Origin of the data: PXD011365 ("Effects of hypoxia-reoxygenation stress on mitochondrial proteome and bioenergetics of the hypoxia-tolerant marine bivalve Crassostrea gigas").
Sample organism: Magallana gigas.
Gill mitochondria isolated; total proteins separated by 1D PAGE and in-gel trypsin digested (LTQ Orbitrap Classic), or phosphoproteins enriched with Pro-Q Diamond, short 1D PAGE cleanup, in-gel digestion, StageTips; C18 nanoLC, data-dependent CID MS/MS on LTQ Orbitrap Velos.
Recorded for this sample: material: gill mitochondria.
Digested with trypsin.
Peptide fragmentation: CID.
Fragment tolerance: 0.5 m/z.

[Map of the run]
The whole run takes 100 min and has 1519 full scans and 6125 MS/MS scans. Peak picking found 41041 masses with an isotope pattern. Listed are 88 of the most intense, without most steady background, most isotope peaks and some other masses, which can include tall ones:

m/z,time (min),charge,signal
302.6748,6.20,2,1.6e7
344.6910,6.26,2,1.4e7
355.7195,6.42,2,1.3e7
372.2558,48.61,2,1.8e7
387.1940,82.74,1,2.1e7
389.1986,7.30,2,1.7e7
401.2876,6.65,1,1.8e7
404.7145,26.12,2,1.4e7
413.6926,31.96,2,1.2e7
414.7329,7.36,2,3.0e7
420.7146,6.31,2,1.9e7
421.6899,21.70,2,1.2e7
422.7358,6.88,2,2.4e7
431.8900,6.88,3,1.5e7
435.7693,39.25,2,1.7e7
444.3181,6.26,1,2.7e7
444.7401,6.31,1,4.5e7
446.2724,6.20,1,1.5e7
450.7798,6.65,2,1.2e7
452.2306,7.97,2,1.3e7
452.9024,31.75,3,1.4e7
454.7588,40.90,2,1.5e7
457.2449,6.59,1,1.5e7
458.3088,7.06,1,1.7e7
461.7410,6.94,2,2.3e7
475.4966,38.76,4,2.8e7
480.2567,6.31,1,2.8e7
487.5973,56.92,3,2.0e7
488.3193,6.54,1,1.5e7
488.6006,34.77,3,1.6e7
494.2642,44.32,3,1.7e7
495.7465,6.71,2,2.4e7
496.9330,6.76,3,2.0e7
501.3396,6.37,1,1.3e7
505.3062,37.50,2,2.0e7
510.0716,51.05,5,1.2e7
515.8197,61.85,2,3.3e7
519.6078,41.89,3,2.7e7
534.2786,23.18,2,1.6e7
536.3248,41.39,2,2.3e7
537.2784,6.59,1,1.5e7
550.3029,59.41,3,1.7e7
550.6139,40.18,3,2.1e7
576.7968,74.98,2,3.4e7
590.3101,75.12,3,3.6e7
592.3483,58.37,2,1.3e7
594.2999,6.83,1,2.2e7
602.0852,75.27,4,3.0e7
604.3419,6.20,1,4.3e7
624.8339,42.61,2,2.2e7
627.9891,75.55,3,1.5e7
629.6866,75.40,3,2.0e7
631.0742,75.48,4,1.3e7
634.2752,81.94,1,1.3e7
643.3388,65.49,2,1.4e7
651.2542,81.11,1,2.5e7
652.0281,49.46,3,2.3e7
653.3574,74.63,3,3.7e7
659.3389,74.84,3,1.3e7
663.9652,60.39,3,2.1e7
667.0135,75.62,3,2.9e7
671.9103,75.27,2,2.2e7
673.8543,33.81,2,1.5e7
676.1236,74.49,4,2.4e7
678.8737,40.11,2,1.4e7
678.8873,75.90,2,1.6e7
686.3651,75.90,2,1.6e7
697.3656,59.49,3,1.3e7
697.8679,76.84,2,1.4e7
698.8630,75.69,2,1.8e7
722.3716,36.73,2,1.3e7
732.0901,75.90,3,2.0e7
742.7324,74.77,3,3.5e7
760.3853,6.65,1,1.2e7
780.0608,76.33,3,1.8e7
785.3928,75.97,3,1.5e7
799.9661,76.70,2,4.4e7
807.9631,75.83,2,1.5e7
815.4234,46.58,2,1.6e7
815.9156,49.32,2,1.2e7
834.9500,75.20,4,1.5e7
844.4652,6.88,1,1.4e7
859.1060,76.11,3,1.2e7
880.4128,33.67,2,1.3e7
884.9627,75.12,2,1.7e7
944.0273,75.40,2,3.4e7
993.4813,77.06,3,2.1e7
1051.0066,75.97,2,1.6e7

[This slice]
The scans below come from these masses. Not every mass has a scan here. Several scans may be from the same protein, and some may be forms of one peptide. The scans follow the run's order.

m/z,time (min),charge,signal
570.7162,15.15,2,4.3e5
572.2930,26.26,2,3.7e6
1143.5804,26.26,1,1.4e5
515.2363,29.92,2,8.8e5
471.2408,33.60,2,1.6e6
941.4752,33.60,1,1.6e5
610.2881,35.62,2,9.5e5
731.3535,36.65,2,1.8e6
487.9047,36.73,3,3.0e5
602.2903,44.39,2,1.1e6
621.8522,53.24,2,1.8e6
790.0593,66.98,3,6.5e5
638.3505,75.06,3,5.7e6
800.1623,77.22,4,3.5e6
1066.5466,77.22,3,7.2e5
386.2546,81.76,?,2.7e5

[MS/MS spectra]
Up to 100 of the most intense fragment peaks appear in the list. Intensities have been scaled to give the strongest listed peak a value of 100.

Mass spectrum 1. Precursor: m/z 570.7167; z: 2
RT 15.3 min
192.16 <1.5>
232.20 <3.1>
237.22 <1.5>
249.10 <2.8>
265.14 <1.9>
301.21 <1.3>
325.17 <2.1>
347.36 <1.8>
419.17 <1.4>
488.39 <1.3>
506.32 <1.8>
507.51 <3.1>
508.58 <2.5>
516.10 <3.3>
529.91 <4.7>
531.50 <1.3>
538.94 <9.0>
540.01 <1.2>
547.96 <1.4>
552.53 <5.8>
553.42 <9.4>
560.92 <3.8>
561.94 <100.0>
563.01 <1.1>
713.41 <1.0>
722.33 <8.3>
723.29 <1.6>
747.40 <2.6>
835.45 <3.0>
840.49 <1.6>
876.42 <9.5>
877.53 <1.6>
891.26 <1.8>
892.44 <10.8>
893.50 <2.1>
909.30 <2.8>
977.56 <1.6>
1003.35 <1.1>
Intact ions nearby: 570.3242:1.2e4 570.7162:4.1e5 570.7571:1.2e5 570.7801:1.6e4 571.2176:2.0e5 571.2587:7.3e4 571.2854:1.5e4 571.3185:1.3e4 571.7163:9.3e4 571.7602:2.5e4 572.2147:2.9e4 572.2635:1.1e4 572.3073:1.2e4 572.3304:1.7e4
Interpretation: unidentified

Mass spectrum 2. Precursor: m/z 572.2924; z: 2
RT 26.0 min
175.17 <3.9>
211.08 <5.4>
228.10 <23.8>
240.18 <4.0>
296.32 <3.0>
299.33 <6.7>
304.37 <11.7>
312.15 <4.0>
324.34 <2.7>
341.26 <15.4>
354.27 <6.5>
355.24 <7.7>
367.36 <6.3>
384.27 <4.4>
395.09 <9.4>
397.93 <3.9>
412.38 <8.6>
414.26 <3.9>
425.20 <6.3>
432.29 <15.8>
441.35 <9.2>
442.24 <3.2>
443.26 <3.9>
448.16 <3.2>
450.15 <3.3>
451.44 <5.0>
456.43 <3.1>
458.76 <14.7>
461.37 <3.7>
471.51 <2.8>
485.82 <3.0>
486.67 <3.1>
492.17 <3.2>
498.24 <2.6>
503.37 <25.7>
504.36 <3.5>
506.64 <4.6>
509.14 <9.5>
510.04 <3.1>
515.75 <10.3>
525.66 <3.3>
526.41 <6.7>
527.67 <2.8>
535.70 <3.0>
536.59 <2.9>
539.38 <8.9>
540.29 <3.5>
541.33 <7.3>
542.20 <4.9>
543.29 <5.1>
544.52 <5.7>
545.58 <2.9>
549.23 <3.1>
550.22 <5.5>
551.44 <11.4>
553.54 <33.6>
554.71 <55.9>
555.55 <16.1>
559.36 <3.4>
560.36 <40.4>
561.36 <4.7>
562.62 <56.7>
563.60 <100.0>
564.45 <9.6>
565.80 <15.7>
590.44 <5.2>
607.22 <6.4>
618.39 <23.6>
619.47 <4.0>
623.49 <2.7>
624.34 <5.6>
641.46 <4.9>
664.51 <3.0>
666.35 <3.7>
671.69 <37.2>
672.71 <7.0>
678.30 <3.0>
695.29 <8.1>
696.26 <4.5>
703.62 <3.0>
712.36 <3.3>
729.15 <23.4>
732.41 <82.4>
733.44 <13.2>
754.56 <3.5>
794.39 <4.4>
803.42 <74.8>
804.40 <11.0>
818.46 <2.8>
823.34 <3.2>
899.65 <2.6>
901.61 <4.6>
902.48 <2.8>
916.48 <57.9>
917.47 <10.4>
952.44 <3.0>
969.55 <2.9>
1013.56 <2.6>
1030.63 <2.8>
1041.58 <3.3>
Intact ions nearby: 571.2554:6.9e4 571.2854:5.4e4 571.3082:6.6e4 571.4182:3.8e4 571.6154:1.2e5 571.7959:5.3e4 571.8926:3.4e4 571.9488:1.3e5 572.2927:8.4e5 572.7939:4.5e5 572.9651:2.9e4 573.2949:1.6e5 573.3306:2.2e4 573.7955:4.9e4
Interpretation: LNLANDAQER
Match confidence: 99%
Assignments:
  563.60 prec-18(2+)
  732.41 y6
  803.42 y7
  916.48 y8
  503.37 y4
  228.10 b2
  618.39 y5
  432.29 y3
  341.26 b3
  458.76 y8(2+)
  733.44 y6+i
  304.37 y2
  804.40 y7+i
  917.47 y8+i
  515.75 y9(2+)
  412.38 b4
  526.41 b5
  624.34 b6-17
  211.08 b2-17
  641.46 b6
  619.47 y5+i
  175.17 y1
  414.26 y3-18
  504.36 y4+i
  712.36 b7
  969.55 b9
  1030.63 y9
  324.34 b3-17
  1013.56 y9-17

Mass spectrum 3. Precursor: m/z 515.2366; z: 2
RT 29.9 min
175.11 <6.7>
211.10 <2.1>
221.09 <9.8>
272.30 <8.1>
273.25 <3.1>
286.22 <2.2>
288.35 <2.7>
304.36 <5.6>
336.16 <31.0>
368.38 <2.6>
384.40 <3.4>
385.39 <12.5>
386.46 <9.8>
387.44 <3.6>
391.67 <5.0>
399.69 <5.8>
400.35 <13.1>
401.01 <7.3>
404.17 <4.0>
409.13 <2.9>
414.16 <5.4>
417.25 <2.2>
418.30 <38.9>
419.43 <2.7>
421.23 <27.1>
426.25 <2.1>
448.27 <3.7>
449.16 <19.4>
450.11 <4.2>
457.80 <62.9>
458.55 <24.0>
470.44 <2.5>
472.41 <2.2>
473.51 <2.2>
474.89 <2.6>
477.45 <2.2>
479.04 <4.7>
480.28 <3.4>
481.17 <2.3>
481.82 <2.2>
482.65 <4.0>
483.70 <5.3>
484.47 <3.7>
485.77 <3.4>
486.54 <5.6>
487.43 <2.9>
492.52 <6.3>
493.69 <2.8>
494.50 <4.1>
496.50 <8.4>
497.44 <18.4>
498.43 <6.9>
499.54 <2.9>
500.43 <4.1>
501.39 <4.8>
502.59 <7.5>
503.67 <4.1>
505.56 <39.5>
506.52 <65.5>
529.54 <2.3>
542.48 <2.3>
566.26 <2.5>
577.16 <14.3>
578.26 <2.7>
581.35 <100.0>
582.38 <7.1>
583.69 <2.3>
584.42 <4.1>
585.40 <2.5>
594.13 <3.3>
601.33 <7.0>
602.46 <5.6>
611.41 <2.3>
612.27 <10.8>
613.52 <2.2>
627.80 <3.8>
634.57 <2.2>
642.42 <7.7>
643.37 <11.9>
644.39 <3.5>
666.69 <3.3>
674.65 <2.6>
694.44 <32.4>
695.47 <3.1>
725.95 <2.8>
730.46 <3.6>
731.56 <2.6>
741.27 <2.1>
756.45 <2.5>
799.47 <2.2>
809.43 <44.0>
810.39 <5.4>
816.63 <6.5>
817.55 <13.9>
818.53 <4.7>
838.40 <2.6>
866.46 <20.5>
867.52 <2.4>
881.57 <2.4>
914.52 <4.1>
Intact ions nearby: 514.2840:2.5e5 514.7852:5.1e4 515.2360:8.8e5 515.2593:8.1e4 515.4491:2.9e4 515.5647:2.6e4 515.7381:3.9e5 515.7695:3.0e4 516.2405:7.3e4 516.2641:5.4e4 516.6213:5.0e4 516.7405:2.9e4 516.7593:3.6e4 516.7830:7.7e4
Interpretation: YGDLYNER
Match confidence: 99%
Assignments:
  581.35 y4
  506.52 prec-18(2+)
  809.43 y6
  418.30 y3
  694.44 y5
  336.16 b3
  421.23 a4
  866.46 y7
  449.16 b4
  612.27 b5
  221.09 b2
  582.38 y4+i
  175.11 y1
  810.39 y6+i
  450.11 b4+i
  695.47 y5+i
  419.43 y3+i
  838.40 b7-17
  867.52 y7+i
  286.22 y2-18

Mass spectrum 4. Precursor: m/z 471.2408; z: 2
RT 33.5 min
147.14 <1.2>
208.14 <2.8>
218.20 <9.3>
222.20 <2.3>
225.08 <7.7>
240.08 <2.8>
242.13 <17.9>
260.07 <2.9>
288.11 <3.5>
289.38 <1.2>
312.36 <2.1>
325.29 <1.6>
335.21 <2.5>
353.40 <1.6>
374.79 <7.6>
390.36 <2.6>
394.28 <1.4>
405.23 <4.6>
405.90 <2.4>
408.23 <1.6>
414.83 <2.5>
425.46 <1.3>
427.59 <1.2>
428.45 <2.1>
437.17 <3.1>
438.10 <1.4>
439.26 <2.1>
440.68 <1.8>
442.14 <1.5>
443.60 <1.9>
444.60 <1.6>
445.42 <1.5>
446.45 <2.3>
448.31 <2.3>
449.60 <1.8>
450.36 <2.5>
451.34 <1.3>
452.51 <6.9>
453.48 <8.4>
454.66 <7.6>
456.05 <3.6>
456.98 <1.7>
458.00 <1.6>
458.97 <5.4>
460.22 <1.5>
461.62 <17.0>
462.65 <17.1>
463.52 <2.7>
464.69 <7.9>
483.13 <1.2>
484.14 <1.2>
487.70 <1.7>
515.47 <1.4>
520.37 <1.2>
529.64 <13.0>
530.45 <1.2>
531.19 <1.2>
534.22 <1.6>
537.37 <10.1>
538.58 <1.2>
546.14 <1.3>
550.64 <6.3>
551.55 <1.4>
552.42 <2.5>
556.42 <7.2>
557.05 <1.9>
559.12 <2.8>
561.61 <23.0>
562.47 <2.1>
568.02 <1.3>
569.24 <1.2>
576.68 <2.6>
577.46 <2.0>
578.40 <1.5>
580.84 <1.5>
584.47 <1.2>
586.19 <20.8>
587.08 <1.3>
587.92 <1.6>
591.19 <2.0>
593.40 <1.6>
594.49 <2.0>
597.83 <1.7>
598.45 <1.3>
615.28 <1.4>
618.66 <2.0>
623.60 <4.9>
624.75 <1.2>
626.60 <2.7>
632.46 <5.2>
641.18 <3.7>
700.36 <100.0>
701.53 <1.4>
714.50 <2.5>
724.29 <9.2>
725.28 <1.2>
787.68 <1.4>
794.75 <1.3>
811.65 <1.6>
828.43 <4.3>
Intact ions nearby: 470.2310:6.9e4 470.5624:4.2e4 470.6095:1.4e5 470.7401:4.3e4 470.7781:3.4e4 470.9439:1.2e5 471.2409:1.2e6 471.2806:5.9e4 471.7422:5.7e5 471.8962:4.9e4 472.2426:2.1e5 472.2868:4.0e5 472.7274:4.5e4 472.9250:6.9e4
Interpretation: IQYFGDAK
Match confidence: 99%
Assignments:
  700.36 y6
  242.13 b2
  537.37 y5
  218.20 y2
  724.29 b6
  225.08 b2-17
  405.23 b3
  828.43 y7
  552.42 b4
  701.53 y6+i
  725.28 b6+i

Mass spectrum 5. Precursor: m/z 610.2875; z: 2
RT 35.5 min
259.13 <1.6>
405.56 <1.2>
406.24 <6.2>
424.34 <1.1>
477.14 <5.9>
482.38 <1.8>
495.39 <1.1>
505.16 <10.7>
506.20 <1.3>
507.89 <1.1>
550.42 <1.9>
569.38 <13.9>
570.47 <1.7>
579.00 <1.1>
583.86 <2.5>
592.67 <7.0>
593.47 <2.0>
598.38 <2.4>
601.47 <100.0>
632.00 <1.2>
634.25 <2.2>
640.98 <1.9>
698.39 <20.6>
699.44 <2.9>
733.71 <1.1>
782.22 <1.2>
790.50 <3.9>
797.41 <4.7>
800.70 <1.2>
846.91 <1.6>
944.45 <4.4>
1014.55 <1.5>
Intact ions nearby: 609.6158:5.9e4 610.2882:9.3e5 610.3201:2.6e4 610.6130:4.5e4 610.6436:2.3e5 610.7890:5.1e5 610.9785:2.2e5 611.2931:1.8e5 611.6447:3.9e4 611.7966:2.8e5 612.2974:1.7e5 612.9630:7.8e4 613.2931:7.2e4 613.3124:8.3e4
Interpretation: QM(+15.99)FVESSTFK
Match confidence: 99%
Assignments:
  601.47 prec-18(2+)
  698.39 y6
  569.38 y5
  505.16 b4-17
  406.24 b3-17
  944.45 y8
  699.44 y6+i
  634.25 b5-17
  570.47 y5+i
  259.13 b2-17
  506.20 b4-17+i

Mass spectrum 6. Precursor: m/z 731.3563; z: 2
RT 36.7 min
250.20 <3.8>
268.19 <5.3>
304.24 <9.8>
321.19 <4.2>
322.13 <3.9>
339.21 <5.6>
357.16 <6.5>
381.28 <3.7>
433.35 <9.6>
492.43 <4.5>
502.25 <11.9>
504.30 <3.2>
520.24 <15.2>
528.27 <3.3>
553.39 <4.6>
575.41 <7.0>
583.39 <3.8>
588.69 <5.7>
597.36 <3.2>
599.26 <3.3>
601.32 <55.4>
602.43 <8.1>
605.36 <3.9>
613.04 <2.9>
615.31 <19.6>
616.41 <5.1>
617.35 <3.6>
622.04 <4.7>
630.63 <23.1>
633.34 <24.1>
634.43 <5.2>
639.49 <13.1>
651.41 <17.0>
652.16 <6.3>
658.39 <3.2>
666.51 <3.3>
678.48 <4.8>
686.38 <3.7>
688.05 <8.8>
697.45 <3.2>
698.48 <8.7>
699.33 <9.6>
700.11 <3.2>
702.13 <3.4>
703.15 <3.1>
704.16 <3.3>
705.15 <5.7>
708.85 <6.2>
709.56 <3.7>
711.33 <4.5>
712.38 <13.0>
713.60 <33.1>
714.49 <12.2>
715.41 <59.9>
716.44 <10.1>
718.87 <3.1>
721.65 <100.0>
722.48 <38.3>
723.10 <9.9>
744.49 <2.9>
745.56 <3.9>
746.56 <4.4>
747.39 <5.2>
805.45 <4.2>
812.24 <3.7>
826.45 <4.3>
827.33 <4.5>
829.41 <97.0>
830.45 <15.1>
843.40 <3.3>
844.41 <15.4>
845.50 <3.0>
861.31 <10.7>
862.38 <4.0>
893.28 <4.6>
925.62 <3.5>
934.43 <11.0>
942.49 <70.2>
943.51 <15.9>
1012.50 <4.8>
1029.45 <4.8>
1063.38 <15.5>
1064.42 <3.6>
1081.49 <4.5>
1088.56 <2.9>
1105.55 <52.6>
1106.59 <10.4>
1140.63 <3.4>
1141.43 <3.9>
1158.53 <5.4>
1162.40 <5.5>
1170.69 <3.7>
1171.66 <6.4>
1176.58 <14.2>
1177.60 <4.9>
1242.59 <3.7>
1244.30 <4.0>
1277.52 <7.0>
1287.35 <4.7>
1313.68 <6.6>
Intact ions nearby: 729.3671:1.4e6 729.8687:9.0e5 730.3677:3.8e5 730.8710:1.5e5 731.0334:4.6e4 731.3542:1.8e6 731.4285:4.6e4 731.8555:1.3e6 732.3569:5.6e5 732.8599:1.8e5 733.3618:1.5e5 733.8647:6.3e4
Interpretation: SPTAYLNNPAEER
Match confidence: 99%
Assignments:
  829.41 y7
  942.49 y8
  715.41 y6
  601.32 y5
  1105.55 y9
  633.34 b6
  615.31 b6-18
  943.51 y8+i
  844.41 b8-17
  520.24 b5
  830.45 y7+i
  1176.58 y10
  639.49 y11(2+)
  502.25 b5-18
  861.31 b8
  1106.59 y9+i
  716.44 y6+i
  304.24 y2
  433.35 y3
  688.05 y12(2+)
  602.43 y5+i
  357.16 b4
  339.21 b4-18
  1158.53 b11
  268.19 b3-18
  634.43 b6+i
  747.39 b7
  616.41 b6-18+i
  1177.60 y10+i
  1029.45 b10
  1012.50 b10-17
  862.38 b8+i
  605.36 a6
  583.39 y5-18
  1140.63 b11-18
  843.40 b8-18
  504.30 y4
  845.50 b8-17+i
  1088.56 y9-17

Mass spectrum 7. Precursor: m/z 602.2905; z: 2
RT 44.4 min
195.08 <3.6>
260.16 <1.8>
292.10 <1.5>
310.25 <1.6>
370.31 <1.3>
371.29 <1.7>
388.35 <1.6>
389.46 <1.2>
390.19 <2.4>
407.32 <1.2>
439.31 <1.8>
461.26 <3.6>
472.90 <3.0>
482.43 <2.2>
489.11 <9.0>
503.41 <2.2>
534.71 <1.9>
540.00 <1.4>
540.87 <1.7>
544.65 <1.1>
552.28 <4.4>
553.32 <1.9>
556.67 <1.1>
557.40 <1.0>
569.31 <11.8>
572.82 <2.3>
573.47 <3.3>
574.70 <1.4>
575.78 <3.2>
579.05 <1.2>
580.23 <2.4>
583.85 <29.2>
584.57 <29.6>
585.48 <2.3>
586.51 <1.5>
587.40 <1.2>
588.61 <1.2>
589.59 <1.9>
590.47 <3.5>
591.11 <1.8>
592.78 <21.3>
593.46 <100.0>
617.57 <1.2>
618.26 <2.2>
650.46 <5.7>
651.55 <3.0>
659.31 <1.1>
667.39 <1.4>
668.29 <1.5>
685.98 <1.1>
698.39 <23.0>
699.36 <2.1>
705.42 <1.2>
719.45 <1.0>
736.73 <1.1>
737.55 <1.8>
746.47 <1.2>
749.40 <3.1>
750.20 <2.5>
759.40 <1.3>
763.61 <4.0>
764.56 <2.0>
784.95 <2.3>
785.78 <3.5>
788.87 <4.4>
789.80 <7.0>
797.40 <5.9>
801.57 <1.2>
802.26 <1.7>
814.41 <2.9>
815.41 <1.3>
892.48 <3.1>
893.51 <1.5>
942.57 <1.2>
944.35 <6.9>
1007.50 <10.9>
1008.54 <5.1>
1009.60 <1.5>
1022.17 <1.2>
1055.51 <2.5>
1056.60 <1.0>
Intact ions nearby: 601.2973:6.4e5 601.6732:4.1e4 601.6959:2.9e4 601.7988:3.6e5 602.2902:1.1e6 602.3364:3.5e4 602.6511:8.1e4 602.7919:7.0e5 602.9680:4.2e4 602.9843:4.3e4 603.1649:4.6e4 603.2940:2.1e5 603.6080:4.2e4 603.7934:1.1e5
Against scan 5, this peptide measures about 15.99 Da lighter. Shared peaks include scan 5's y5, y6 and y8.
Interpretation: QMFVESSTFK
Match confidence: 99%
Assignments:
  593.46 prec-18(2+)
  698.39 y6
  569.31 y5
  489.11 b4-17
  944.35 y8
  797.40 y7
  552.28 y5-17
  892.48 b8-18
  472.90 y8(2+)
  390.19 b3-17
  618.26 b5-17
  482.43 y4
  699.36 y6+i
  553.32 y5-17+i
  893.51 b8-18+i

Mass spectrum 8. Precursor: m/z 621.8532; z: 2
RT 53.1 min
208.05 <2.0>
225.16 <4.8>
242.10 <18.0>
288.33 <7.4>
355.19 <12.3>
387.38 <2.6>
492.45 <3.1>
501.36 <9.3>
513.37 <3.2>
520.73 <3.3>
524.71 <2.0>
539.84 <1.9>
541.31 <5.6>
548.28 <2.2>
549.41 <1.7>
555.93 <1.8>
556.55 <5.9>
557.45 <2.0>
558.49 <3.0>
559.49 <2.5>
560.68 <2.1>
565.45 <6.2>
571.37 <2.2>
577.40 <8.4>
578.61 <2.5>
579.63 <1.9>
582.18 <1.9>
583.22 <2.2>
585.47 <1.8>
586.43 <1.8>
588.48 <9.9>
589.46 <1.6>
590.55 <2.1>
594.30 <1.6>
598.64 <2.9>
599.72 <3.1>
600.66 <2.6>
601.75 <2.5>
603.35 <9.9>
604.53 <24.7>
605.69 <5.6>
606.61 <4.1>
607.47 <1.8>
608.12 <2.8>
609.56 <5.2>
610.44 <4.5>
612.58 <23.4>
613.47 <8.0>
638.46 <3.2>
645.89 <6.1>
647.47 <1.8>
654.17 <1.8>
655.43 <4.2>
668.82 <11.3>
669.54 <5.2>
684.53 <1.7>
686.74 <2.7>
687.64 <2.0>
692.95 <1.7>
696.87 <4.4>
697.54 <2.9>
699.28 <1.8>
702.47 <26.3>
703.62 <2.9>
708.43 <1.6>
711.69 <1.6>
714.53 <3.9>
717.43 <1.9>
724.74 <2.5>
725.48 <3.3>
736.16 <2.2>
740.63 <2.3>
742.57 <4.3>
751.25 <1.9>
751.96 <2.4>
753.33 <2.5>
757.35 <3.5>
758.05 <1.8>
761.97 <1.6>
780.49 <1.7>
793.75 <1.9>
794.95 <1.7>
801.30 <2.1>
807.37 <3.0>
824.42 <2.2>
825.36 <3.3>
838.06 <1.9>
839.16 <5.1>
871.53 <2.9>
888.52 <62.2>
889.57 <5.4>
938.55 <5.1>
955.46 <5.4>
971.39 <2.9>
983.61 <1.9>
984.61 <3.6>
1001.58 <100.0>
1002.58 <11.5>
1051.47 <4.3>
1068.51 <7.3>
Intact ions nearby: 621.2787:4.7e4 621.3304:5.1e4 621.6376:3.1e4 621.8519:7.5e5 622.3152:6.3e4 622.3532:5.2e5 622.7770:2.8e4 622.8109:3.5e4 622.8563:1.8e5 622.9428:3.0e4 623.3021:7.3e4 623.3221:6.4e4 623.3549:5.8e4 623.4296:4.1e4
Interpretation: IQIWNSNVIR
Match confidence: 99%
Assignments:
  1001.58 y8
  888.52 y7
  702.47 y6
  612.58 prec-18(2+)
  242.10 b2
  355.19 b3
  1002.58 y8+i
  588.48 y5
  501.36 y4
  288.33 y2
  1068.51 b9
  541.31 b4
  889.57 y7+i
  955.46 b8
  938.55 b8-17
  225.16 b2-17
  655.43 b5
  984.61 y8-17
  725.48 b6-17
  513.37 a4
  703.62 y6+i
  871.53 y7-17
  387.38 y3
  571.37 y5-17
  589.46 y5+i

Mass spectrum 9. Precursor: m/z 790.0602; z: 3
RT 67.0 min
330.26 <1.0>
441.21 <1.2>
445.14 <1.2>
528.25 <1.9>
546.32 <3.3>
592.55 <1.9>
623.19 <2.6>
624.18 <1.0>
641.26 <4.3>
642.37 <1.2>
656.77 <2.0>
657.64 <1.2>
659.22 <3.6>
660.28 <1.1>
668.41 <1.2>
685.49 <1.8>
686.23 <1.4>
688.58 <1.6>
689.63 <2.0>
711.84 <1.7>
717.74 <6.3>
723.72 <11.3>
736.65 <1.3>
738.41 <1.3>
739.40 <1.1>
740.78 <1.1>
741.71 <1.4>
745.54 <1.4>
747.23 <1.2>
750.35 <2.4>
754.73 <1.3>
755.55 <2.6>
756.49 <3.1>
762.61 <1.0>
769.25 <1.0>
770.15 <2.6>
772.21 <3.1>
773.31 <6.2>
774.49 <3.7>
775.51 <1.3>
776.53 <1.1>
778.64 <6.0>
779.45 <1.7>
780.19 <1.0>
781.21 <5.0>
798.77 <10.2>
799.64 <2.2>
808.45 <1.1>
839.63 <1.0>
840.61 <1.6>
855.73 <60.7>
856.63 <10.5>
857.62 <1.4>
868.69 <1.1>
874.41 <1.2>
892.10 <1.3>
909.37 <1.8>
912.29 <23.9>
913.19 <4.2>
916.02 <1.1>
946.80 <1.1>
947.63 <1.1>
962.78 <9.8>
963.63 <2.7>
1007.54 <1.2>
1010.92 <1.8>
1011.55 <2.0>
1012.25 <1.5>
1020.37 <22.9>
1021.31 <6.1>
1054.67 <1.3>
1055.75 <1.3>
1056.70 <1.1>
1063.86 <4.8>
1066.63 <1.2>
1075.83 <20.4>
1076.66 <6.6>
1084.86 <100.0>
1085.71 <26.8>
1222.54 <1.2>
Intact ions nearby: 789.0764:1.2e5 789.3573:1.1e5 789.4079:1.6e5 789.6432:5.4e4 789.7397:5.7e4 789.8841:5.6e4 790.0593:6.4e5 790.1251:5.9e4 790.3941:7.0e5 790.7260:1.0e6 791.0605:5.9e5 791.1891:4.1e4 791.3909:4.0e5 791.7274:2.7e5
Interpretation: TVEDTINPEWNESVIFYRR
Match confidence: 99%
Assignments:
  1084.86 y17(2+)
  855.73 y13(2+)
  912.29 y14(2+)
  1020.37 y16(2+)
  1075.83 y17-18(2+) or y17-17(2+)
  723.72 y17(3+)
  798.77 y12(2+) or b14-18(2+)
  962.78 y15(2+)
  773.31 b7
  774.49 b7+i
  659.22 b6
  546.32 b5
  623.19 y4-18
  660.28 b6+i
  624.18 y4-18+i

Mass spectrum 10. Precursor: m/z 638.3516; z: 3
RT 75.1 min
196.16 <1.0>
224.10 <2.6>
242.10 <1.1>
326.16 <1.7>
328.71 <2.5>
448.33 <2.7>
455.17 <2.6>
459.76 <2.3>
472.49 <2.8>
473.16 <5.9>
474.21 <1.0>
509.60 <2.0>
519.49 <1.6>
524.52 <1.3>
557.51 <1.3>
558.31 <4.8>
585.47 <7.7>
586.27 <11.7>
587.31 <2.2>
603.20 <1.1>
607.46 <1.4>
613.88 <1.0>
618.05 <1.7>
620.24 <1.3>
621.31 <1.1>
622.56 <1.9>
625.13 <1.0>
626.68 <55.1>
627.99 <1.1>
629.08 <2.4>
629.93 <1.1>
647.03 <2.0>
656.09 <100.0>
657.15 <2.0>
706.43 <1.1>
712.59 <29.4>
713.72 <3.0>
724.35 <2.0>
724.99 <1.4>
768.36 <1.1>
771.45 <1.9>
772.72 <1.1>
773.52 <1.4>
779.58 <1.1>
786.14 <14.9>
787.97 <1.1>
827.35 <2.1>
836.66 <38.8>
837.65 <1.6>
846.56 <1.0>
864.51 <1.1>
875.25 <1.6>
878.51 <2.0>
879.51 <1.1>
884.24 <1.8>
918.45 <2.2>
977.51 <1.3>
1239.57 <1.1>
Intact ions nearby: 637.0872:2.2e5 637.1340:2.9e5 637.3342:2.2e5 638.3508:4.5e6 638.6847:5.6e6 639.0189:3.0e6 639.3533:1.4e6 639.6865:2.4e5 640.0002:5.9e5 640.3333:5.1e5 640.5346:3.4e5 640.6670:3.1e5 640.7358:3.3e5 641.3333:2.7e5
Interpretation: QLTFLPPVVFDHAPFGK
Match confidence: 99%
Assignments:
  656.09 y12(2+)
  836.66 y15(2+)
  712.59 y13(2+)
  786.14 y14(2+)
  586.27 b5-17
  585.47 b5-18
  473.16 b4-17
  558.31 y15(3+)
  448.33 y4
  224.10 b2-18
  328.71 y6(2+)
  459.76 y8(2+)
  587.31 b5-17+i
  918.45 y8
  827.35 y15-18(2+)
  878.51 b8-18
  724.35 b13-18(2+)
  509.60 y9(2+)
  879.51 b8-18+i
  474.21 b4-17+i

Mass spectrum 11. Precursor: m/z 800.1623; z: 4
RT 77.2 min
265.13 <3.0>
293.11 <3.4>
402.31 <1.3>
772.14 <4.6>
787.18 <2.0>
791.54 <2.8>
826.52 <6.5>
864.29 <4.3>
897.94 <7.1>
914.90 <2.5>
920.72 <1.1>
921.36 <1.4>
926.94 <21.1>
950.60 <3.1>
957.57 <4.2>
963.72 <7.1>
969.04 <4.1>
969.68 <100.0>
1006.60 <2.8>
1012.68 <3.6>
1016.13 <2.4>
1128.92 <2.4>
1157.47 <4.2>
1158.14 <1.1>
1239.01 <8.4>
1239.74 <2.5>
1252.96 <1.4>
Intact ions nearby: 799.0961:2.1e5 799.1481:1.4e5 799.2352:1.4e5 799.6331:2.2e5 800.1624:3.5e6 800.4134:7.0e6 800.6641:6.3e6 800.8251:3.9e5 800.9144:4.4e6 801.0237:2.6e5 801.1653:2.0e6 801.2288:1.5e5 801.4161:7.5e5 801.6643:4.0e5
Interpretation: YEGASTIYGPHTLEAFIQEFNKLADALAK
Match confidence: 90%
Assignments:
  926.94 b25-18(3+) or y25(3+)
  1239.01 y22(2+)
  1157.47 y21(2+)
  293.11 b2
  265.13 a2
  1128.92 y20(2+)
  402.31 y4

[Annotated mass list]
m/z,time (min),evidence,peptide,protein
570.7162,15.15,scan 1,unknown,-
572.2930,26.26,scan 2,LNLANDAQER,Calpain-5 (K1R1C6)
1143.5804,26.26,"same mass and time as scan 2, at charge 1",LNLANDAQER,Calpain-5 (K1R1C6)
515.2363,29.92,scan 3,YGDLYNER,Neutral ceramidase (A0A8W8L6W7)
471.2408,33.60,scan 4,IQYFGDAK,Neutral ceramidase (A0A8W8L6W7)
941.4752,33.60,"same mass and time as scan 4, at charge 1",IQYFGDAK,Neutral ceramidase (A0A8W8L6W7)
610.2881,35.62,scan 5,QM(+15.99)FVESSTFK,Calpain-5 (K1R1C6)
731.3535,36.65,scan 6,SPTAYLNNPAEER,Neutral ceramidase (A0A8W8L6W7)
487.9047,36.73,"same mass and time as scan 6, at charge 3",SPTAYLNNPAEER,Neutral ceramidase (A0A8W8L6W7)
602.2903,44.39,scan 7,QMFVESSTFK,Calpain-5 (K1R1C6)
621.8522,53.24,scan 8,IQIWNSNVIR,Calpain-5 (K1R1C6)
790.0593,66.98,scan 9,TVEDTINPEWNESVIFYRR,Calpain-5 (K1R1C6)
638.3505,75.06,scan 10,QLTFLPPVVFDHAPFGK,Neutral ceramidase (A0A8W8L6W7)
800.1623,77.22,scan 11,YEGASTIYGPHTLEAFIQEFNKLADALAK,Neutral ceramidase (A0A8W8L6W7)
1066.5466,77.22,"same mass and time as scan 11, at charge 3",YEGASTIYGPHTLEAFIQEFNKLADALAK,Neutral ceramidase (A0A8W8L6W7)
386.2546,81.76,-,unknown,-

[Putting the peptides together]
- Scans 2, 5, 7, 8 and 9: 4 peptides of Calpain-5 (CGI_10008828, K1R1C6, Magallana gigas). These scans cover residues 204-213, 440-449, 557-575 and 583-592 of its 643 residues.
- Scans 3, 4, 6, 10 and 11: 5 peptides of Neutral ceramidase (A0A8W8L6W7, Magallana gigas). These scans cover residues 104-111, 183-195, 516-544, 561-577 and 671-678 of its 769 residues.